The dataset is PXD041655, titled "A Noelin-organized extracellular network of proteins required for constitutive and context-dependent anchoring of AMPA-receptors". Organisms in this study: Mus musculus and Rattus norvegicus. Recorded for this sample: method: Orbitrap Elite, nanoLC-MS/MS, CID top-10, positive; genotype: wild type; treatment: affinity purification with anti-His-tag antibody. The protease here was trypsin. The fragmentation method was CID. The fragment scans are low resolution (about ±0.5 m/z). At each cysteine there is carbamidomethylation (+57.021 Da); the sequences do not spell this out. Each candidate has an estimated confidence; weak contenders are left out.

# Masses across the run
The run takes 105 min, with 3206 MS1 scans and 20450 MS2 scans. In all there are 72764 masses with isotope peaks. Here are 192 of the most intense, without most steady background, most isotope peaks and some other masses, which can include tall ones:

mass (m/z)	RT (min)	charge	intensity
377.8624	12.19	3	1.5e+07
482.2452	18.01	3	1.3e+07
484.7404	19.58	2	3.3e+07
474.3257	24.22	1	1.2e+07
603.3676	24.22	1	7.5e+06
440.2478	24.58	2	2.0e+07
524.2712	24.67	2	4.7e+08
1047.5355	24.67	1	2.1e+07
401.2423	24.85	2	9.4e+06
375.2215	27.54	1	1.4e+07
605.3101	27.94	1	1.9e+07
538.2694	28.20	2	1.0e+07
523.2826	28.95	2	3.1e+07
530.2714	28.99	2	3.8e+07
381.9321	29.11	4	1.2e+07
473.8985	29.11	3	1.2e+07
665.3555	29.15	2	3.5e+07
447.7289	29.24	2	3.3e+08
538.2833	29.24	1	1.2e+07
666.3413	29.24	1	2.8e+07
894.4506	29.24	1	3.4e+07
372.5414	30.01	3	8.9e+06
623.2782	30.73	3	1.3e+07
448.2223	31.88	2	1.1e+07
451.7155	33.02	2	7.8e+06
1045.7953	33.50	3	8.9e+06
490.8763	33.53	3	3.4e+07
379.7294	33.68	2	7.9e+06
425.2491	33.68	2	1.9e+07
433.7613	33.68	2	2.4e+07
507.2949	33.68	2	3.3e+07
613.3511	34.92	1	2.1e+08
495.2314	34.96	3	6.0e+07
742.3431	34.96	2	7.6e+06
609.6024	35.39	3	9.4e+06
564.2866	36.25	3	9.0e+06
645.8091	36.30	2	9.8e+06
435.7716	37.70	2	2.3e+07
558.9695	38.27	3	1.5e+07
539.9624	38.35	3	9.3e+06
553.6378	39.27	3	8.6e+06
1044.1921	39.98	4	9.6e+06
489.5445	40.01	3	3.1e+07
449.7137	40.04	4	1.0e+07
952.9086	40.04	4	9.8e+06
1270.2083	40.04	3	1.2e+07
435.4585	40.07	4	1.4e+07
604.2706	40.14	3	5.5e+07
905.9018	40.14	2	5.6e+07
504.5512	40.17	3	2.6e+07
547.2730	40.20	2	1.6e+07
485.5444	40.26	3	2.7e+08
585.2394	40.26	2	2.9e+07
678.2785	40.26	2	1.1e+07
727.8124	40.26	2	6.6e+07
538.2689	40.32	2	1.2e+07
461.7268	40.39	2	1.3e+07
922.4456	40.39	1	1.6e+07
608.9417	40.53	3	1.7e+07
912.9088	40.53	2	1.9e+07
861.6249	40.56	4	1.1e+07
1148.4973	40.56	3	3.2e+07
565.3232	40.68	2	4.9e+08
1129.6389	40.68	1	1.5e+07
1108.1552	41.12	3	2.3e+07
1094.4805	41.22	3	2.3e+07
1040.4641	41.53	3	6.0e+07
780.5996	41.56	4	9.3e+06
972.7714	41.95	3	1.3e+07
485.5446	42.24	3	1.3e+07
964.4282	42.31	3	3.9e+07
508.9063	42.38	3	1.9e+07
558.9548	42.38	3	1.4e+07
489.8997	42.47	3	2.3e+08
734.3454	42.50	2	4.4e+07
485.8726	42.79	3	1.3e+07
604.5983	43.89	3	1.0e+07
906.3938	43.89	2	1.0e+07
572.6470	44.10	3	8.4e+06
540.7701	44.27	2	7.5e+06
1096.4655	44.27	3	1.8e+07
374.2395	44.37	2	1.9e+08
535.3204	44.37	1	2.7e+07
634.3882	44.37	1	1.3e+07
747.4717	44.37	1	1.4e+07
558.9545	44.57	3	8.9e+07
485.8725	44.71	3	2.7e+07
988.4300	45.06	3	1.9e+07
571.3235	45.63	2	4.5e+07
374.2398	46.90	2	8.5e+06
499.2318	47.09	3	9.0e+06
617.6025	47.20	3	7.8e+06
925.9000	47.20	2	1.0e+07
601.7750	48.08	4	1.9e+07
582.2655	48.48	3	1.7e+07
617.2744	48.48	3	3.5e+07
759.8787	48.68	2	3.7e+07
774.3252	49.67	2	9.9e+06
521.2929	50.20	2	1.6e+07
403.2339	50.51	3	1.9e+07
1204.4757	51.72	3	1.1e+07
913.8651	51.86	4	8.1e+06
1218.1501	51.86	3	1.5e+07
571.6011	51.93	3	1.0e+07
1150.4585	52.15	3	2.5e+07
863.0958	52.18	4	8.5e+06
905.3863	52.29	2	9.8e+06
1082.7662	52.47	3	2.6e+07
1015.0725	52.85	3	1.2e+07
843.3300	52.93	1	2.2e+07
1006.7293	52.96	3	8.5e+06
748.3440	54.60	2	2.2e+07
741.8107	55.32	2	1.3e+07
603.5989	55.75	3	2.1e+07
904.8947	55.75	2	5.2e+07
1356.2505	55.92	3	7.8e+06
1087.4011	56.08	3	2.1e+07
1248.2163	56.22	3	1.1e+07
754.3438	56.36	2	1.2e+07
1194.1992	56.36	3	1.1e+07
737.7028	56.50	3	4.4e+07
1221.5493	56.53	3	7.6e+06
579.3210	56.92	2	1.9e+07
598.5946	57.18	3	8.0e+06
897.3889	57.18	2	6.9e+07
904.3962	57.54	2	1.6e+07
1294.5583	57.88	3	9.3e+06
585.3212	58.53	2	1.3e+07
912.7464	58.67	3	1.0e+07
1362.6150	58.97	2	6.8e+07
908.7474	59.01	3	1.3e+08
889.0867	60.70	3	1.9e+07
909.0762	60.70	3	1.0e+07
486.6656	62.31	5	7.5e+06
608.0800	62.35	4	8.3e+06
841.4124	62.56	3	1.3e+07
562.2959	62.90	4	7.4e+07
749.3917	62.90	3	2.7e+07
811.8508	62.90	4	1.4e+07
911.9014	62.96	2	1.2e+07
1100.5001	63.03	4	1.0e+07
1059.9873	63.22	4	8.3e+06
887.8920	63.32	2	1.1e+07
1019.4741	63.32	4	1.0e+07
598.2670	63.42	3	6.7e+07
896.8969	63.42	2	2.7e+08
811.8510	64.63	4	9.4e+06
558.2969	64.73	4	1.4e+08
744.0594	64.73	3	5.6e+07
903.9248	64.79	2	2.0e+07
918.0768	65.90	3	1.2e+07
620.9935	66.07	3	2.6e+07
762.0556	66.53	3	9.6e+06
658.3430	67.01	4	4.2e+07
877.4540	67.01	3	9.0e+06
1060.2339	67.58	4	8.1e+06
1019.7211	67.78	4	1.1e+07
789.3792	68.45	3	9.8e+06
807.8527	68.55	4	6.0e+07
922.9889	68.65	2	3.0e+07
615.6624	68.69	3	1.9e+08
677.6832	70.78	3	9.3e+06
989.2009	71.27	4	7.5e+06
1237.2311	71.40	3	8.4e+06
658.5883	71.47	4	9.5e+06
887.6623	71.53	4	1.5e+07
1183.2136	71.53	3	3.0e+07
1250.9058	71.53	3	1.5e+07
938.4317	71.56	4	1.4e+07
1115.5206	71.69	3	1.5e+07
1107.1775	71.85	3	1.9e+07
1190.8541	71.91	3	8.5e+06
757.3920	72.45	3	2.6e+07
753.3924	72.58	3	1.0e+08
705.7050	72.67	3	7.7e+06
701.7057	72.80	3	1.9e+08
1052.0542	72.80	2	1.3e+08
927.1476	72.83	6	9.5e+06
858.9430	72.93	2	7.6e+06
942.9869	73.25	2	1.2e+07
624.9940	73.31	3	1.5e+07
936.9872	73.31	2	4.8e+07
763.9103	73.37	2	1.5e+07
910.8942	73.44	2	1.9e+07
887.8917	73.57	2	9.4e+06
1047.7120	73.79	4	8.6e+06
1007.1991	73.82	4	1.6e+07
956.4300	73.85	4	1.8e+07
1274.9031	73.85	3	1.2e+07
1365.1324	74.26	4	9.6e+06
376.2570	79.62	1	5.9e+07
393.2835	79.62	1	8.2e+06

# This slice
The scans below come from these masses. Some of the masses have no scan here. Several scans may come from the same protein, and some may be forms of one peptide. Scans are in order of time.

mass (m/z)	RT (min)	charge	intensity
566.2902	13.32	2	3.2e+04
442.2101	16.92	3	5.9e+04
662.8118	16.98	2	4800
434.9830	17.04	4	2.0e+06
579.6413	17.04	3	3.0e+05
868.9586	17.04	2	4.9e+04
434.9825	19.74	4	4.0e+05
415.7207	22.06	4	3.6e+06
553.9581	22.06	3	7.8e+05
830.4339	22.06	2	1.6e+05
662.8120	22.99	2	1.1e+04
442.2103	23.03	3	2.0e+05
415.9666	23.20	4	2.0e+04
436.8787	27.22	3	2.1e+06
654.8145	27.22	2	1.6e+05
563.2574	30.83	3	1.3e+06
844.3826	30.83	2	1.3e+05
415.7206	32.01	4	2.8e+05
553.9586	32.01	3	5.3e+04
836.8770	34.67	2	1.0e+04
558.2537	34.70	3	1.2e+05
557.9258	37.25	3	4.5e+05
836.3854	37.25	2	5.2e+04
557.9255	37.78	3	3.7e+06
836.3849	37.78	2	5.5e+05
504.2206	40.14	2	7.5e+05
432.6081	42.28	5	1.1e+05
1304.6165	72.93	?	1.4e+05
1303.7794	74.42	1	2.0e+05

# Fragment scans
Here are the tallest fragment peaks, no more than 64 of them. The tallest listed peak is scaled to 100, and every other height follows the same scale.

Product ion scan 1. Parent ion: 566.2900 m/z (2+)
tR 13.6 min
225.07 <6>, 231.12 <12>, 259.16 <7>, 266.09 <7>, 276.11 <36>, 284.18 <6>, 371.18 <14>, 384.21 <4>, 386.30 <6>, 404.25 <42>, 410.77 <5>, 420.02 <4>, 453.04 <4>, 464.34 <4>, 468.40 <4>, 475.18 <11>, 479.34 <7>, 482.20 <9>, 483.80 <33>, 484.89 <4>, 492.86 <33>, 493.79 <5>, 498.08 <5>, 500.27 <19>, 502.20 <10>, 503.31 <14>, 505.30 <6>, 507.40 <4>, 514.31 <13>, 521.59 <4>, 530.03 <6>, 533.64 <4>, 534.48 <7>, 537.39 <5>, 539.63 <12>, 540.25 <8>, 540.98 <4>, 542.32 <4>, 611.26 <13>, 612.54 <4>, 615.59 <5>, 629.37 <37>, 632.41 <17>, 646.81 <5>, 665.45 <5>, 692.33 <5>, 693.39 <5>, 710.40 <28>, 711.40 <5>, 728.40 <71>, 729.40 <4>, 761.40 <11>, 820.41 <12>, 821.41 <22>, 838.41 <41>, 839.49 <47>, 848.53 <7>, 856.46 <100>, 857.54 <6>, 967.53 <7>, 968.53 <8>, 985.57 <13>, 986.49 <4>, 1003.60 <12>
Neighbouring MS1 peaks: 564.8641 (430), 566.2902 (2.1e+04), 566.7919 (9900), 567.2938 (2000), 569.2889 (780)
Best candidate: FKQVEESHK
Chance of being right: 0.99
Marked peaks: 284.18 [y_2] | 371.18 [y_3] | 500.27 [y_4] | 629.37 [y_5] | 728.40 [y_6] | 856.46 [y_7] | 492.86 [y_8^2] | 276.11 [b_2] | 404.25 [b_3] | 503.31 [b_4] | 632.41 [b_5] | 761.40 [b_6] | 848.53 [b_7] | 985.57 [b_8] | 266.09 [y_2-18] | 482.20 [y_4-18] | 611.26 [y_5-18] | 710.40 [y_6-18] | 259.16 [b_2-17] | 386.30 [b_3-18] | 968.53 [b_8-17] | 820.41 [a_7] | 729.40 [y_6 M+1] | 857.54 [y_7 M+1] | 986.49 [b_8 M+1]

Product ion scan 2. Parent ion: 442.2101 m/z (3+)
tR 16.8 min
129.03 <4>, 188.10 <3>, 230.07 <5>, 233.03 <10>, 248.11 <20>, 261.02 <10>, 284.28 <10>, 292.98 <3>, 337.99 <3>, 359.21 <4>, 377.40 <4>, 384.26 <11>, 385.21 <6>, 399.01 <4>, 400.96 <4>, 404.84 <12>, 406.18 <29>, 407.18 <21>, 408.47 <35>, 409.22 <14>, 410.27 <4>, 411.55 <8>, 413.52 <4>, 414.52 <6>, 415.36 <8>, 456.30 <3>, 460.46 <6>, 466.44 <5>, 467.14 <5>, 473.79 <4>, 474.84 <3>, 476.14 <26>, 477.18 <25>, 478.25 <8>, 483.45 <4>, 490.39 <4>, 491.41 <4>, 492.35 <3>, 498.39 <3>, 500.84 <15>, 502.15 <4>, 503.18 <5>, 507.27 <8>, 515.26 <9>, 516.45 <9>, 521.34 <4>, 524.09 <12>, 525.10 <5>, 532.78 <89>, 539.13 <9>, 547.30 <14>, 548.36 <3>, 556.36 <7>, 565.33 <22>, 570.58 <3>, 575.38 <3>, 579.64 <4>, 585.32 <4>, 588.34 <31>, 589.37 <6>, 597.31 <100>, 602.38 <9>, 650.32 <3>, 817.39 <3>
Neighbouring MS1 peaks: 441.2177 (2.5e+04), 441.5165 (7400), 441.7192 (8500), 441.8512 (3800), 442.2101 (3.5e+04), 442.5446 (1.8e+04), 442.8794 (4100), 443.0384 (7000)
Best candidate: MENQM(ox)KGLETK
Chance of being right: 0.99
Marked peaks: 248.11 [y_2] | 490.39 [y_4] | 547.30 [y_5] | 476.14 [y_8^2] | 532.78 [y_9^2] | 597.31 [y_10^2] | 261.02 [b_2] | 503.18 [b_4] | 650.32 [b_5] | 539.13 [b_9^2] | 230.07 [y_2-18] | 359.21 [y_3-18] | 588.34 [y_10-18^2] | 409.22 [b_7-18^2] | 233.03 [a_2] | 548.36 [y_5 M+1]

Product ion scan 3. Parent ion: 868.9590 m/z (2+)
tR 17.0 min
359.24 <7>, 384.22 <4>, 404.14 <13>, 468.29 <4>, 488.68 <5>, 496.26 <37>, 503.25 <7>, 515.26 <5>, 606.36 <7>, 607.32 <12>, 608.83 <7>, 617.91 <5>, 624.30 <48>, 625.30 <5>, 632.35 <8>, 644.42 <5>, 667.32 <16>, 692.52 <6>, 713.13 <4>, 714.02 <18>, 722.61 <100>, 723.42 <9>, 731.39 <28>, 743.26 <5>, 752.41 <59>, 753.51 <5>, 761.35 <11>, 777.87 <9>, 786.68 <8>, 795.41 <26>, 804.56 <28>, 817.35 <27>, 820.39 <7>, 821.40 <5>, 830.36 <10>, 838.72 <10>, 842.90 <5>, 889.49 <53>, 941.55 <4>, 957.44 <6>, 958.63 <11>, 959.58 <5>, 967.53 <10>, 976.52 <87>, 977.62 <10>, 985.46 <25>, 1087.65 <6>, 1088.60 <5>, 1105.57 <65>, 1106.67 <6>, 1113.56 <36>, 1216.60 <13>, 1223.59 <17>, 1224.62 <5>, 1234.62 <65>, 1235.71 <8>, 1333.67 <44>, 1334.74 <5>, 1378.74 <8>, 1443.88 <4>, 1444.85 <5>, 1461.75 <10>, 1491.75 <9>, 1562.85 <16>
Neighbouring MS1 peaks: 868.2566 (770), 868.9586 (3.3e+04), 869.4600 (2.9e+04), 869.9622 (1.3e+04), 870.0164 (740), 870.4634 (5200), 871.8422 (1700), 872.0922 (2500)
Against scan 1, the neutral mass is about 605.34 Da heavier. The peaks in common include that scan's b_3, b_4, b_5, b_6 and b_8. Shifted by that mass: that scan's y_2 to 889.49 (y_7 here), y_3 to 976.52 (y_8 here), y_4 to 1105.57 (y_9 here), y_5 to 1234.62 (y_10 here), y_6 to 1333.67 (y_11 here).
Best candidate: FKQVEESHKQHLAR
Chance of being right: 0.99
Marked peaks: 359.24 [y_3] | 496.26 [y_4] | 624.30 [y_5] | 752.41 [y_6] | 889.49 [y_7] | 976.52 [y_8] | 488.68 [y_8^2] | 1105.57 [y_9] | 1234.62 [y_10] | 617.91 [y_10^2] | 1333.67 [y_11] | 667.32 [y_11^2] | 1461.75 [y_12] | 731.39 [y_12^2] | 795.41 [y_13^2] | 404.14 [b_3] | 503.25 [b_4] | 632.35 [b_5] | 761.35 [b_6] | 985.46 [b_8] | 1113.56 [b_9] | 1378.74 [b_11] | 1491.75 [b_12] | 1562.85 [b_13] | 606.36 [y_5-18] | 607.32 [y_5-17] | 1087.65 [y_9-18] | 1216.60 [y_10-18] | 608.83 [y_10-18^2] | 1444.85 [y_12-17] | 743.26 [b_6-18] | 830.36 [b_7-18] | 967.53 [b_8-18] | 1223.59 [b_10-18] | 820.39 [a_7] | 957.44 [a_8] | 625.30 [y_5 M+1] | 753.51 [y_6 M+1] | 977.62 [y_8 M+1] | 1106.67 [y_9 M+1] | 1235.71 [y_10 M+1] | 1334.74 [y_11 M+1]

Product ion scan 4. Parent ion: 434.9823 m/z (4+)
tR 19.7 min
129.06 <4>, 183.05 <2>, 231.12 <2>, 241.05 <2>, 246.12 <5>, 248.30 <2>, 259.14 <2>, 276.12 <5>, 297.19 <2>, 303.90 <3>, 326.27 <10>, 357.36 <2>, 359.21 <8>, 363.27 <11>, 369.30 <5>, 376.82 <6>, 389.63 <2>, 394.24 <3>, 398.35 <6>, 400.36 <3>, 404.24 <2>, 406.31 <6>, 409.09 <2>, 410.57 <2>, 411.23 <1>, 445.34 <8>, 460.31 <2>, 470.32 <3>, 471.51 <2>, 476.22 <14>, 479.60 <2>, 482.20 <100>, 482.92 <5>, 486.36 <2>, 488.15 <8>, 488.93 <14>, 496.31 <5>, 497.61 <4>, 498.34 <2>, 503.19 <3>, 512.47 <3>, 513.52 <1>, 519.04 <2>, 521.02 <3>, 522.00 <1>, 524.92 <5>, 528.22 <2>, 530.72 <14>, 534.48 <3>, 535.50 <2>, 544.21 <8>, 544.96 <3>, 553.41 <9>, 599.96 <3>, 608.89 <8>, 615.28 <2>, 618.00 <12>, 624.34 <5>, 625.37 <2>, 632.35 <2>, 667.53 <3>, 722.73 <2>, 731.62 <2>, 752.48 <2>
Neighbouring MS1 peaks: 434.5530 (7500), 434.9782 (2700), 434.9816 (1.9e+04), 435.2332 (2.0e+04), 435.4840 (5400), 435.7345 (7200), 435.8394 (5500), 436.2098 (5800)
The same neutral mass as scan 3, at another charge, but 3 min later. The peaks in common include scan 3's b_3, b_4, y_3, y_4, y_5, y_8^2 and y_10^2.
Best candidate: FKQVEESHKQHLAR
Chance of being right: 0.99
Marked peaks: 246.12 [y_2] | 359.21 [y_3] | 496.31 [y_4] | 624.34 [y_5] | 445.34 [y_7^2] | 488.93 [y_8^2] | 326.27 [y_8^3] | 553.41 [y_9^2] | 618.00 [y_10^2] | 488.15 [y_12^3] | 530.72 [y_13^3] | 276.12 [b_2] | 404.24 [b_3] | 503.19 [b_4] | 363.27 [y_9-18^3] | 482.20 [y_12-18^3] | 625.37 [y_5 M+1]

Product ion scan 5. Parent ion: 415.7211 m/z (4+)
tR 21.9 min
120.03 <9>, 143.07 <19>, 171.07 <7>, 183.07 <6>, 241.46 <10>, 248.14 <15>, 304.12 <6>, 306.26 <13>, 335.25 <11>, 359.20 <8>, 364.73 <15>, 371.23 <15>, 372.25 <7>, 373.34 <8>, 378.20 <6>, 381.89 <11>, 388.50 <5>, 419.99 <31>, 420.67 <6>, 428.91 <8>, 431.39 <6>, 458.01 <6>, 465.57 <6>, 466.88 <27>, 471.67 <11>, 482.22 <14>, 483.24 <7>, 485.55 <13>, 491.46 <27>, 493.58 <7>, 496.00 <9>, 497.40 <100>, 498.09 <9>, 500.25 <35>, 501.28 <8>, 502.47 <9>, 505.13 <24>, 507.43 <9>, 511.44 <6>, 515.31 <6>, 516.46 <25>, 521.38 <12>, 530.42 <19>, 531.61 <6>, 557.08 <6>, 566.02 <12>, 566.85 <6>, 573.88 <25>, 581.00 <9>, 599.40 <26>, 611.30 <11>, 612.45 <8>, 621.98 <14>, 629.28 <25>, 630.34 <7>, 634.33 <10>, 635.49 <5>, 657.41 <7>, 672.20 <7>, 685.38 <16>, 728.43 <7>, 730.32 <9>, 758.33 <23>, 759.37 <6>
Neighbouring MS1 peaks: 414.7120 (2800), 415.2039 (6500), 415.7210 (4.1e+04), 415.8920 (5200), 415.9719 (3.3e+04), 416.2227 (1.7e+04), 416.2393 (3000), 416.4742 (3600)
Relative to scan 1, this peptide measures about 528.29 Da heavier. Shared peaks include that scan's y_3, y_4, y_5 and y_6.
Best candidate: GLETKFKQVEESHK
Chance of being right: 0.99
Marked peaks: 371.23 [y_3] | 500.25 [y_4] | 629.28 [y_5] | 728.43 [y_6] | 364.73 [y_6^2] | 428.91 [y_7^2] | 497.40 [y_12^3] | 171.07 [b_2] | 466.88 [b_8^2] | 516.46 [b_9^2] | 581.00 [b_10^2] | 482.22 [y_4-18] | 611.30 [y_5-18] | 419.99 [y_7-18^2] | 507.43 [b_9-18^2] | 120.03 [imm(F)] | 501.28 [y_4 M+1]

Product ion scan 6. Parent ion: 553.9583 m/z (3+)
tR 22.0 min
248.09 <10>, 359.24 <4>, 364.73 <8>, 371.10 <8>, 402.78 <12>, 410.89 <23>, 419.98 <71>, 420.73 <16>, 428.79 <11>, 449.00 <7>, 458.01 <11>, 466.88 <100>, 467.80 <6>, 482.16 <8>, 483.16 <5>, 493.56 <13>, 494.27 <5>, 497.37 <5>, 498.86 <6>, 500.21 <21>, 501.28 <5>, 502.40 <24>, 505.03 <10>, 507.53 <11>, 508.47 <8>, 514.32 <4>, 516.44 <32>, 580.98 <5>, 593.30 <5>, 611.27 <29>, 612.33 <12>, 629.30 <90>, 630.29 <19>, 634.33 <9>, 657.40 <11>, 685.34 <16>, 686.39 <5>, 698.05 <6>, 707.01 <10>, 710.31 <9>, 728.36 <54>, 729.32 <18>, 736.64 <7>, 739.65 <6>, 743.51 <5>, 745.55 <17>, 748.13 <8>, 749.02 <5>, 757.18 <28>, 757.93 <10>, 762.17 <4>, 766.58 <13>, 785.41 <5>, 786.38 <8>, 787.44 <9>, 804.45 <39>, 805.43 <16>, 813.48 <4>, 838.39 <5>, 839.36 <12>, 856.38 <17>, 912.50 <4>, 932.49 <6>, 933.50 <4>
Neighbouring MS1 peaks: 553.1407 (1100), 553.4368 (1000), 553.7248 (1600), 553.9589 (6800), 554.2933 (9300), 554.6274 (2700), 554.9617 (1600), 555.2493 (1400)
Same neutral mass as scan 5, at another charge and at about the same time. Shared peaks include scan 5's b_9^2, b_10^2, y_3, y_4, y_5, y_6, y_6^2 and y_7^2.
Best candidate: GLETKFKQVEESHK
Chance of being right: 0.99
Marked peaks: 371.10 [y_3] | 500.21 [y_4] | 629.30 [y_5] | 728.36 [y_6] | 364.73 [y_6^2] | 856.38 [y_7] | 428.79 [y_7^2] | 745.55 [y_12^2] | 804.45 [b_7] | 402.78 [b_7^2] | 932.49 [b_8] | 466.88 [b_8^2] | 516.44 [b_9^2] | 580.98 [b_10^2] | 611.27 [y_5-18] | 710.31 [y_6-18] | 838.39 [y_7-18] | 839.36 [y_7-17] | 507.53 [b_9-18^2] | 612.33 [y_5-18 M+1] | 729.32 [y_6 M+1] | 805.43 [b_7 M+1] | 933.50 [b_8 M+1]

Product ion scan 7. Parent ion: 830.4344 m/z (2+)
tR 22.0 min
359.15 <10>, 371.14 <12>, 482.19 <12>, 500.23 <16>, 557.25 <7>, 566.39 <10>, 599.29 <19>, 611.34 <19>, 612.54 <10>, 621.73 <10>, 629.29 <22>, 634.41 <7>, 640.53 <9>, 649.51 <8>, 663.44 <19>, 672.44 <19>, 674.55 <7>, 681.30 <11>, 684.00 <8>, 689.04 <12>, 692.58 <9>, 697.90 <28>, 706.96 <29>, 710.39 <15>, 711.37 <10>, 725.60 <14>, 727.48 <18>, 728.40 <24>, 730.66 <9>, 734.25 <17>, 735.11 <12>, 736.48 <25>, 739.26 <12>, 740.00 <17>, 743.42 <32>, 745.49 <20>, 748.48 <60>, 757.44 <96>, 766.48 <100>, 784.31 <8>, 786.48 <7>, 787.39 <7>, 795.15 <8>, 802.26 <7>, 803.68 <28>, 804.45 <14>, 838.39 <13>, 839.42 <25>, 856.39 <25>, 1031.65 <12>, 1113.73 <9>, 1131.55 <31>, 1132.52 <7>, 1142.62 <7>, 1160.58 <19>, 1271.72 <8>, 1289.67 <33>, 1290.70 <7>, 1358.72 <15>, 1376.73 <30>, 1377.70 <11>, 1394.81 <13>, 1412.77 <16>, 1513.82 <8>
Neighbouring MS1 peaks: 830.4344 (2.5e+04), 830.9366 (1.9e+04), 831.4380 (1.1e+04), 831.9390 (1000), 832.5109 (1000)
The same neutral mass as scan 5, in a different charge state and at about the same time. Recurring here: scan 5's y_3, y_4, y_5 and y_6.
Best candidate: GLETKFKQVEESHK
Chance of being right: 0.99
Marked peaks: 371.14 [y_3] | 500.23 [y_4] | 629.29 [y_5] | 728.40 [y_6] | 856.39 [y_7] | 1131.55 [y_9] | 566.39 [y_9^2] | 745.49 [y_12^2] | 802.26 [y_13^2] | 1031.65 [b_9] | 1160.58 [b_10] | 1289.67 [b_11] | 1376.73 [b_12] | 689.04 [b_12^2] | 1513.82 [b_13] | 757.44 [b_13^2] | 482.19 [y_4-18] | 611.34 [y_5-18] | 710.39 [y_6-18] | 838.39 [y_7-18] | 839.42 [y_7-17] | 557.25 [y_9-18^2] | 736.48 [y_12-18^2] | 786.48 [b_7-18] | 1142.62 [b_10-18] | 1271.72 [b_11-18] | 1358.72 [b_12-18] | 748.48 [b_13-18^2] | 1132.52 [y_9 M+1] | 1290.70 [b_11 M+1] | 1377.70 [b_12 M+1]

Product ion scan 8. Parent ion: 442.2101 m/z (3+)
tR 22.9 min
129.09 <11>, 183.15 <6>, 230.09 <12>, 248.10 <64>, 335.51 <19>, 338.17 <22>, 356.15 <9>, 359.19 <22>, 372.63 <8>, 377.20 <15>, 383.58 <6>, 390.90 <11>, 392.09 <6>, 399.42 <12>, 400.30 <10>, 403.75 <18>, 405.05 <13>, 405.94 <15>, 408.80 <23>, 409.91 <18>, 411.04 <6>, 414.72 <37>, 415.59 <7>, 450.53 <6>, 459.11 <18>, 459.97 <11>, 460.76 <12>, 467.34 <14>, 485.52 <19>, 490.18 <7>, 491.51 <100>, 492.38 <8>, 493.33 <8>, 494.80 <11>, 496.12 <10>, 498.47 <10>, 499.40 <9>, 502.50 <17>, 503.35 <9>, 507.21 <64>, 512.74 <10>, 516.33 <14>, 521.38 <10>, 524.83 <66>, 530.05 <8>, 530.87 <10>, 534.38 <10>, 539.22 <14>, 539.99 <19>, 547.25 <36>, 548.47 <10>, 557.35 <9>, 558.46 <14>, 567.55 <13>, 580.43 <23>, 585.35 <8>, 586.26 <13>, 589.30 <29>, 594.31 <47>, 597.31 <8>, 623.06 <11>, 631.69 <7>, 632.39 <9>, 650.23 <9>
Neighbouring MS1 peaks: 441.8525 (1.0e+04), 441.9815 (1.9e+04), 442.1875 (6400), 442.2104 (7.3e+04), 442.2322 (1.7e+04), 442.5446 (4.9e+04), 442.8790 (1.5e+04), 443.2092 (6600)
The same precursor as scan 2, but 6 min later. A modification may sit on another residue here, which would move the fragments between the two sites. The peaks in common include that scan's b_5, b_9^2, y_2, y_4 and y_5.
Best candidate: M(ox)ENQMKGLETK
Chance of being right: 0.99
Marked peaks: 248.10 [y_2] | 377.20 [y_3] | 490.18 [y_4] | 547.25 [y_5] | 338.17 [y_6^2] | 403.75 [y_7^2] | 524.83 [y_9^2] | 589.30 [y_10^2] | 650.23 [b_5] | 539.22 [b_9^2] | 129.09 [y_1-18]

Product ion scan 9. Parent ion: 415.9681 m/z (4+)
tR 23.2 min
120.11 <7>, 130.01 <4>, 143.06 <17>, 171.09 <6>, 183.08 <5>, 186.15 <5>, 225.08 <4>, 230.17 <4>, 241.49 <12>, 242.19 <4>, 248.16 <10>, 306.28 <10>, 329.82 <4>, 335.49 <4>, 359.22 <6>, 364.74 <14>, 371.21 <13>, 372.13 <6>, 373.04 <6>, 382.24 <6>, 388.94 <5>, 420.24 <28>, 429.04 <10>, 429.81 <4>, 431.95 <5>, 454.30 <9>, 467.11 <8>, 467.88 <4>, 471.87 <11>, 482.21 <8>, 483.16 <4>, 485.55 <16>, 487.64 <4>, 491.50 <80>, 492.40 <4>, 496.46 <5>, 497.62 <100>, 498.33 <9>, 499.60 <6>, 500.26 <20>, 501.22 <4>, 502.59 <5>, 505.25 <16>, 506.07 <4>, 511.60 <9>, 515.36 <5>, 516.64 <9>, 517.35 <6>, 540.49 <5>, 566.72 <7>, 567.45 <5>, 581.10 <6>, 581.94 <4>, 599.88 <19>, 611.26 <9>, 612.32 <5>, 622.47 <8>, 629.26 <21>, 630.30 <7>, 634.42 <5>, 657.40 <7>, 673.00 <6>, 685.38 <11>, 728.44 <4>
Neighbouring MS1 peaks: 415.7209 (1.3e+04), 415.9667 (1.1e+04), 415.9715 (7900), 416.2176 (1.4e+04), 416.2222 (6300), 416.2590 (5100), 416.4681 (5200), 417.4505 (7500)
Against scan 5, the neutral mass is about 0.99 Da heavier. The peaks in common include scan 5's b_9^2, y_3, y_4, y_5, y_6, y_6^2, y_7^2 and y_12^3.
Best candidate: GLETKFKQ(deam)VEESHK
Chance of being right: 0.75
Alternatives: GLETKFKQVEESHK with an M+1 precursor 0.15
Either deamidation, or the instrument picked a heavier isotope.
Marked peaks (best match): 371.21 [y_3] | 500.26 [y_4] | 629.26 [y_5] | 728.44 [y_6] | 364.74 [y_6^2] | 429.04 [y_7^2] | 497.62 [y_12^3] | 171.09 [b_2] | 516.64 [b_9^2] | 482.21 [y_4-18] | 611.26 [y_5-18] | 143.06 [a_2 or y_2^2] | 120.11 [imm(F)] | 501.22 [y_4 M+1] | 630.30 [y_5 M+1]

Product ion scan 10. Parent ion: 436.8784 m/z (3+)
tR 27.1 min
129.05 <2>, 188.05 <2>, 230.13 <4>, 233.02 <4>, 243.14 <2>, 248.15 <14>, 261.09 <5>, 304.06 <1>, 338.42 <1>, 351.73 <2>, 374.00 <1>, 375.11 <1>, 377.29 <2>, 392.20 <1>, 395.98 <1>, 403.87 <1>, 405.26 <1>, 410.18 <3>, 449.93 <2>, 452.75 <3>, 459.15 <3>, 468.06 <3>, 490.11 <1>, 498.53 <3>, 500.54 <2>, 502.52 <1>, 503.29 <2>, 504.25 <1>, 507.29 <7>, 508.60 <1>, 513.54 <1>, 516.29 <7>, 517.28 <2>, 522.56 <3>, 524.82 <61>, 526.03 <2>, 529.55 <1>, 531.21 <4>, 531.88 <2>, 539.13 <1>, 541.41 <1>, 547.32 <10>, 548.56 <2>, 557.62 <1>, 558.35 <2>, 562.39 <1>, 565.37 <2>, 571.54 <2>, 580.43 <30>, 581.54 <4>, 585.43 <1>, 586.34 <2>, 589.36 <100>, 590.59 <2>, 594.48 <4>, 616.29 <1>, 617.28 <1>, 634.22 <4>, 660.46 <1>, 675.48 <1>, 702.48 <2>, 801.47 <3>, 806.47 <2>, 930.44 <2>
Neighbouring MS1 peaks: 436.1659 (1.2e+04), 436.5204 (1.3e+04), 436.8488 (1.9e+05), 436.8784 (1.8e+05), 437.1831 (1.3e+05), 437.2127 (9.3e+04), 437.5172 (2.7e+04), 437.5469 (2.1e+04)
Relative to scan 2, the neutral mass is about 16.00 Da lighter. The peaks in common include that scan's b_2, y_2 and y_5. Moved by the same mass, divided by the ion's charge: scan 2's b_5 to 634.22, b_9^2 to 531.21, y_8^2 to 468.06, y_9^2 to 524.82, y_10^2 to 589.36.
Best candidate: MENQMKGLETK
Chance of being right: 0.99
Marked peaks: 248.15 [y_2] | 377.29 [y_3] | 547.32 [y_5] | 468.06 [y_8^2] | 524.82 [y_9^2] | 589.36 [y_10^2] | 261.09 [b_2] | 634.22 [b_5] | 410.18 [b_7^2] | 531.21 [b_9^2] | 230.13 [y_2-18] | 580.43 [y_10-18^2] | 233.02 [a_2]

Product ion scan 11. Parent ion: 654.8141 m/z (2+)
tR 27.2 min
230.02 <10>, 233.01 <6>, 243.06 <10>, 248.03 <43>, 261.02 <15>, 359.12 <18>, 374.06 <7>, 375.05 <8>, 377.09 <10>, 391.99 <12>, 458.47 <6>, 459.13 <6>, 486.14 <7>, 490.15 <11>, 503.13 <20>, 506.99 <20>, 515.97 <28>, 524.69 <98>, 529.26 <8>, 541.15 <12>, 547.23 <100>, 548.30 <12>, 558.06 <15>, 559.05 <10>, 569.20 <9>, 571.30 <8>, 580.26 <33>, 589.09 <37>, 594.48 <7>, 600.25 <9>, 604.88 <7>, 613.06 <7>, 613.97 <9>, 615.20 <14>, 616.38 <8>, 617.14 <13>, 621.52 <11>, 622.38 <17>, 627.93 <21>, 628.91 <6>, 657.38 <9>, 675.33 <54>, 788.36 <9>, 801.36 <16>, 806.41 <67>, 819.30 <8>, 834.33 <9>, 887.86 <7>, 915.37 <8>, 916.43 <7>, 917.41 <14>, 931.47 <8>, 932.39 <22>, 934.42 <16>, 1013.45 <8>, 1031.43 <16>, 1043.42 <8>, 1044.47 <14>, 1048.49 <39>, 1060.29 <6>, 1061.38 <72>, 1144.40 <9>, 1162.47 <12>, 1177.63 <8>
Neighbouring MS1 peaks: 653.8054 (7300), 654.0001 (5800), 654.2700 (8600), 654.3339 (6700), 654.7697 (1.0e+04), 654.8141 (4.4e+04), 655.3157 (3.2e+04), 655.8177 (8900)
The same neutral mass as scan 10, at another charge and at about the same time. Shared peaks include that scan's b_2, y_2, y_3, y_5, y_9^2 and y_10^2.
Best candidate: MENQMKGLETK
Chance of being right: 0.99
Marked peaks: 248.03 [y_2] | 377.09 [y_3] | 490.15 [y_4] | 547.23 [y_5] | 675.33 [y_6] | 806.41 [y_7] | 934.42 [y_8] | 1048.49 [y_9] | 524.69 [y_9^2] | 1177.63 [y_10] | 589.09 [y_10^2] | 261.02 [b_2] | 375.05 [b_3] | 503.13 [b_4] | 819.30 [b_7] | 932.39 [b_8] | 1061.38 [b_9] | 1162.47 [b_10] | 230.02 [y_2-18] | 359.12 [y_3-18] | 529.26 [y_5-18] | 657.38 [y_6-18] | 788.36 [y_7-18] | 917.41 [y_8-17] | 1031.43 [y_9-17] | 580.26 [y_10-18^2] | 243.06 [b_2-18] | 486.14 [b_4-17] | 617.14 [b_5-17] | 801.36 [b_7-18] | 915.37 [b_8-17] | 1043.42 [b_9-18] | 1044.47 [b_9-17] | 1144.40 [b_10-18] | 233.01 [a_2] | 548.30 [y_5 M+1]

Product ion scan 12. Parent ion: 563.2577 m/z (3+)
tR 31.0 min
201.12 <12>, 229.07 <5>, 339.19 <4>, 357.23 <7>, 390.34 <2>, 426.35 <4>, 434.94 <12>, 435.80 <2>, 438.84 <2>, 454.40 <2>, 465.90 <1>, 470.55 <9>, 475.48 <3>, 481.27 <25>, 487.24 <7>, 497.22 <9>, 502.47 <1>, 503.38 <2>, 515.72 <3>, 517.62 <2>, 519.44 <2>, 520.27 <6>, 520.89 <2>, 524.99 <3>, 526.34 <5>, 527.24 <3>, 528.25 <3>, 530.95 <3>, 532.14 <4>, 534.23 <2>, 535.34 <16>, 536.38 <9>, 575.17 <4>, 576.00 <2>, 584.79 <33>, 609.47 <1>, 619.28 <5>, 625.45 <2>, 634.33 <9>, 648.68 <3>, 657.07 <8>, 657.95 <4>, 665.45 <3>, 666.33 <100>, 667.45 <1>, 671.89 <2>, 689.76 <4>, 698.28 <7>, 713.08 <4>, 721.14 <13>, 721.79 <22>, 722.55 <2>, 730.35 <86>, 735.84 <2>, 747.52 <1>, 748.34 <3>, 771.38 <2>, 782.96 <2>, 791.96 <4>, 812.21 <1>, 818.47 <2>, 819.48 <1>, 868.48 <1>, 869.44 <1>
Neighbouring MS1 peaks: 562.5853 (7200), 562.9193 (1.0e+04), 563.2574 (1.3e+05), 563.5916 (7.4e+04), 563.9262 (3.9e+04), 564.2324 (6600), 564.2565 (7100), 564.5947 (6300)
Best candidate: DLQYVEKM(ox)ENQM(ox)K
Chance of being right: 0.99
Marked peaks: 665.45 [y_5] | 470.55 [y_7^2] | 535.34 [y_8^2] | 584.79 [y_9^2] | 666.33 [y_10^2] | 730.35 [y_11^2] | 229.07 [b_2] | 357.23 [b_3] | 520.27 [b_4] | 619.28 [b_5] | 748.34 [b_6] | 339.19 [b_3-18] | 201.12 [a_2] | 721.79 [y_11-18^2 or y_11-17^2]

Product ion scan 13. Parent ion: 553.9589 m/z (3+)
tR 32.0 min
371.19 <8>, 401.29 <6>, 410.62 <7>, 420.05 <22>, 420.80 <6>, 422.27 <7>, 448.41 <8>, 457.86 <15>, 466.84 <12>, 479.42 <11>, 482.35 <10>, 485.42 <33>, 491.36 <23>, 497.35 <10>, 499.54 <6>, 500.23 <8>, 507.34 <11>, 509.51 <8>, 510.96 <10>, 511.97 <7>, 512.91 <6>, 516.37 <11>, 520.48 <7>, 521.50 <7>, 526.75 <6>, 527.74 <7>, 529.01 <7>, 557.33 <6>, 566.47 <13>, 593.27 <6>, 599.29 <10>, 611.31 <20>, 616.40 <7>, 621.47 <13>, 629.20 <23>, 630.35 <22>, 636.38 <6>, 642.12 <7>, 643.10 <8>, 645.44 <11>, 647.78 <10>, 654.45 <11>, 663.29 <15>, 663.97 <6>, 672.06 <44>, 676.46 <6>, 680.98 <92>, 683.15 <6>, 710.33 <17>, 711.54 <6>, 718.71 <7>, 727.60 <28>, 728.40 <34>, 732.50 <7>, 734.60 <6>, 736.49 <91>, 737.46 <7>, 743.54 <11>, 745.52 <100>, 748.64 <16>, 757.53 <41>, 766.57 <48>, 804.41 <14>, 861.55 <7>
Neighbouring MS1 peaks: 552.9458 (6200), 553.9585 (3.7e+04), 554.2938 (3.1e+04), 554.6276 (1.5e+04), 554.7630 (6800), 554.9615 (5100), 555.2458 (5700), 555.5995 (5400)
Same neutral mass as scan 5, at another charge, but 10 min later. Recurring here: scan 5's b_8^2, b_9^2, y_3, y_4, y_5 and y_6.
Best candidate: GLETKFKQVEESHK
Chance of being right: 0.99
Marked peaks: 371.19 [y_3] | 500.23 [y_4] | 629.20 [y_5] | 728.40 [y_6] | 566.47 [y_9^2] | 680.98 [y_11^2] | 745.52 [y_12^2] | 401.29 [b_4] | 676.46 [b_6] | 804.41 [b_7] | 466.84 [b_8^2] | 516.37 [b_9^2] | 645.44 [b_11^2] | 757.53 [b_13^2] | 611.31 [y_5-18] | 710.33 [y_6-18] | 457.86 [b_8-18^2]

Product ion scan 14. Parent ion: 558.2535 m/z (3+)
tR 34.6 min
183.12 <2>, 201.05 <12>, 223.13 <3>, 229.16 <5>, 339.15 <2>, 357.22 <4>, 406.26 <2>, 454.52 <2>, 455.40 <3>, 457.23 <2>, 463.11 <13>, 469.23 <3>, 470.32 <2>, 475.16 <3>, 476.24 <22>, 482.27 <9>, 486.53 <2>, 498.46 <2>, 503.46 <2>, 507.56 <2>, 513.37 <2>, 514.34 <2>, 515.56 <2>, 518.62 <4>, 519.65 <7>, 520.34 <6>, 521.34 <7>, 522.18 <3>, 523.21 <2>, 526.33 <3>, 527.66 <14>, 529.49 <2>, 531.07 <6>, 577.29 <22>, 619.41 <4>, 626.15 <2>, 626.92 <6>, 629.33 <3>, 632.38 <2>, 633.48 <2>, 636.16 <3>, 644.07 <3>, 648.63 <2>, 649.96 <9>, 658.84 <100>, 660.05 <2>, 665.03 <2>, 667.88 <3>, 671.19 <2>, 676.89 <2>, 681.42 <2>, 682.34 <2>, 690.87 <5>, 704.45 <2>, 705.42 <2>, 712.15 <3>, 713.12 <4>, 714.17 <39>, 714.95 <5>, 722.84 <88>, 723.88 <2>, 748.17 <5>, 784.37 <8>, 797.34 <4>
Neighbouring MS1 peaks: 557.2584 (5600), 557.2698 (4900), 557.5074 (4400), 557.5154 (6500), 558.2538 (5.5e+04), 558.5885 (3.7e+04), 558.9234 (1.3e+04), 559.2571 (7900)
Compared with scan 12, the neutral mass is about 15.01 Da lighter. Shared peaks include scan 12's b_2, b_3, b_4 and b_5. Shifted by that mass, divided by the ion's charge: scan 12's y_7^2 to 463.11, y_8^2 to 527.66, y_10^2 to 658.84, y_11^2 to 722.84.
Best candidate: DLQYVEKM(ox)EN(deam)QMK
Chance of being right: 0.90
Alternatives: DLQYVEKM(ox)ENQ(deam)MK 0.10
Localization is not certain.
Marked peaks (best match): 406.26 [y_3] | 521.34 [y_4] | 797.34 [y_6] | 463.11 [y_7^2] | 527.66 [y_8^2] | 658.84 [y_10^2] | 722.84 [y_11^2] | 482.27 [y_11^3] | 229.16 [b_2] | 357.22 [b_3] | 520.34 [b_4] | 619.41 [b_5] | 649.96 [y_10-18^2] | 201.05 [a_2] | 522.18 [y_4 M+1]

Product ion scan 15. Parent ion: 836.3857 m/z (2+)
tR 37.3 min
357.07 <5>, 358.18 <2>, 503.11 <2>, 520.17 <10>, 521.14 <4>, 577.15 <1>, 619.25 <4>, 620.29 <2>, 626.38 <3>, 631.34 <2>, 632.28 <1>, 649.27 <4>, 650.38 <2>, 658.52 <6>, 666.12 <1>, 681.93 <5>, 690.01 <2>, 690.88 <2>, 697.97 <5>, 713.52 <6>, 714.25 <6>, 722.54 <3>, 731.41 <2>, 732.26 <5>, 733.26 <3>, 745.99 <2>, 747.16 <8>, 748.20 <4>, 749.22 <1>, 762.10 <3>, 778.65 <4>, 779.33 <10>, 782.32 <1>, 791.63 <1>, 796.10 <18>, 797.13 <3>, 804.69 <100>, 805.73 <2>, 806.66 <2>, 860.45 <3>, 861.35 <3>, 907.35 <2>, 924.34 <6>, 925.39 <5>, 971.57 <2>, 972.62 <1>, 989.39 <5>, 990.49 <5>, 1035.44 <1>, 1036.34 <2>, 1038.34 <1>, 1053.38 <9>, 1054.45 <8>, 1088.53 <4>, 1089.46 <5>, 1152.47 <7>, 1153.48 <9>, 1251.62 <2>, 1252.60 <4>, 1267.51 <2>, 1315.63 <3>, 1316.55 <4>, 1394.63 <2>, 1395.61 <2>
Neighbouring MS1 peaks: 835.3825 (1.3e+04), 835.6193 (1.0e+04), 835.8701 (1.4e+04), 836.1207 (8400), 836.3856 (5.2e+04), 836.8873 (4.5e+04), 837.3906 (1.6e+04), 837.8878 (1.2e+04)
Against scan 12, the neutral mass is about 15.99 Da lighter. Shared peaks include that scan's b_3 and b_5. Moved by the same mass: that scan's y_5 to 649.27.
Best candidate: DLQYVEKM(ox)ENQMK
Chance of being right: 0.95
Marked peaks: 649.27 [y_5] | 796.10 [y_6] | 924.34 [y_7] | 1053.38 [y_8] | 1315.63 [y_10] | 357.07 [b_3] | 619.25 [b_5] | 520.17 [b_4 or y_4] | 779.33 [y_12^2 or y_6-17] | 358.18 [b_3 M+1] | 797.13 [y_6 M+1]

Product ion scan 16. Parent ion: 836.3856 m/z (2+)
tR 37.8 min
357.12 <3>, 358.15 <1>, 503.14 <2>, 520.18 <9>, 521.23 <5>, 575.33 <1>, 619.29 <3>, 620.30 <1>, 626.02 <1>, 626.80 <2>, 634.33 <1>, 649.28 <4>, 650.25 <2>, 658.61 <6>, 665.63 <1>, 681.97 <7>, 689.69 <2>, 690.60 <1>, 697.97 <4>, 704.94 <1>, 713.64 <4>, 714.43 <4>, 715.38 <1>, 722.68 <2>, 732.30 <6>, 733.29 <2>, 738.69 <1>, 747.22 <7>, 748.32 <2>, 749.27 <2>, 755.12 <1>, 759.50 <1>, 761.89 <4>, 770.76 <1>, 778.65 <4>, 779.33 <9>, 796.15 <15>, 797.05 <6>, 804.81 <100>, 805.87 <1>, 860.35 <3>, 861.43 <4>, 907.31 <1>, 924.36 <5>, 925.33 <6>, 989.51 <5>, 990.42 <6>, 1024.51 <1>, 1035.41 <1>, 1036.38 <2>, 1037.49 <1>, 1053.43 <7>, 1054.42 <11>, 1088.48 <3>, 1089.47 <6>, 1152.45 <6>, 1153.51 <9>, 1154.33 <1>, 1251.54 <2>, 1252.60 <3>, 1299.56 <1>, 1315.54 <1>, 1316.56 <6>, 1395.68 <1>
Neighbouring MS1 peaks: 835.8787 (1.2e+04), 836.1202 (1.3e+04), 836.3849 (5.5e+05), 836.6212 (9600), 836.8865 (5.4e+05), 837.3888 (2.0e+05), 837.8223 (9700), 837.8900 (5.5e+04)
Same precursor as scan 15. A modification may sit on another residue here, which would move the fragments between the two sites. The peaks in common include that scan's b_3, b_5, y_6, y_7 and y_8.
Best candidate: DLQYVEKMENQM(ox)K
Chance of being right: 0.85
Alternatives: DLQYVEKM(ox)ENQMK 0.15
Localization is not certain.
Marked peaks (best match): 796.15 [y_6] | 924.36 [y_7] | 1053.43 [y_8] | 1152.45 [y_9] | 357.12 [b_3] | 520.18 [b_4] | 619.29 [b_5] | 748.32 [b_6] | 649.28 [y_10-18^2] | 989.51 [b_8-18] | 990.42 [b_8-17] | 779.33 [y_12^2 or y_6-17] | 797.05 [y_6 M+1]

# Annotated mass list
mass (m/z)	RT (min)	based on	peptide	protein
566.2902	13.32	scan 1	FKQVEESHK	Olfm1
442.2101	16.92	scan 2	MENQM(ox)KGLETK	Olfm1
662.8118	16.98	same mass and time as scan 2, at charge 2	MENQM(ox)KGLETK	Olfm1
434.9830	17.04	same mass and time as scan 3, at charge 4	FKQVEESHKQHLAR	Olfm1
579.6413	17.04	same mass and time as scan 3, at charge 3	FKQVEESHKQHLAR	Olfm1
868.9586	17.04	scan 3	FKQVEESHKQHLAR	Olfm1
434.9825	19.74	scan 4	FKQVEESHKQHLAR	Olfm1
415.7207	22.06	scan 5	GLETKFKQVEESHK	Olfm1
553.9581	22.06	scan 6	GLETKFKQVEESHK	Olfm1
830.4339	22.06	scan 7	GLETKFKQVEESHK	Olfm1
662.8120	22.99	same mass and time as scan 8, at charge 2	M(ox)ENQMKGLETK	Olfm1
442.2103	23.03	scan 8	M(ox)ENQMKGLETK	Olfm1
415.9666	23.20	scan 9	GLETKFKQ(deam)VEESHK (uncertain)	Olfm1
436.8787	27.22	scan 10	MENQMKGLETK	Olfm1
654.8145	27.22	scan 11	MENQMKGLETK	Olfm1
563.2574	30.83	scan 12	DLQYVEKM(ox)ENQM(ox)K	Olfm1
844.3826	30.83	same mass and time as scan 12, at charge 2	DLQYVEKM(ox)ENQM(ox)K	Olfm1
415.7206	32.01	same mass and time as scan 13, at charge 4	GLETKFKQVEESHK	Olfm1
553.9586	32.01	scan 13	GLETKFKQVEESHK	Olfm1
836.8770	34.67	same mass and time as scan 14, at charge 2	DLQYVEKM(ox)EN(deam)QMK (site uncertain)	Olfm1
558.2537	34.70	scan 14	DLQYVEKM(ox)EN(deam)QMK (site uncertain)	Olfm1
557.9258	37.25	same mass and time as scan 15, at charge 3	DLQYVEKM(ox)ENQMK	Olfm1
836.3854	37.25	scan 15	DLQYVEKM(ox)ENQMK	Olfm1
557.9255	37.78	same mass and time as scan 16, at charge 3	DLQYVEKMENQM(ox)K (site uncertain)	Olfm1
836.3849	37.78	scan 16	DLQYVEKMENQM(ox)K (site uncertain)	Olfm1
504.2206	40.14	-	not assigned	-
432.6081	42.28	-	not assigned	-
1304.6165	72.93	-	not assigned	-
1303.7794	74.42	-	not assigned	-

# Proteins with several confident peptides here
- Scans 1, 2, 3, 4, 5, 6, 7, 8, 9, 10, 11, 12, 13, 14, 15 and 16: 5 peptides of Noelin (Olfm1, O88998). These scans cover residues 118-149 of its 485 residues.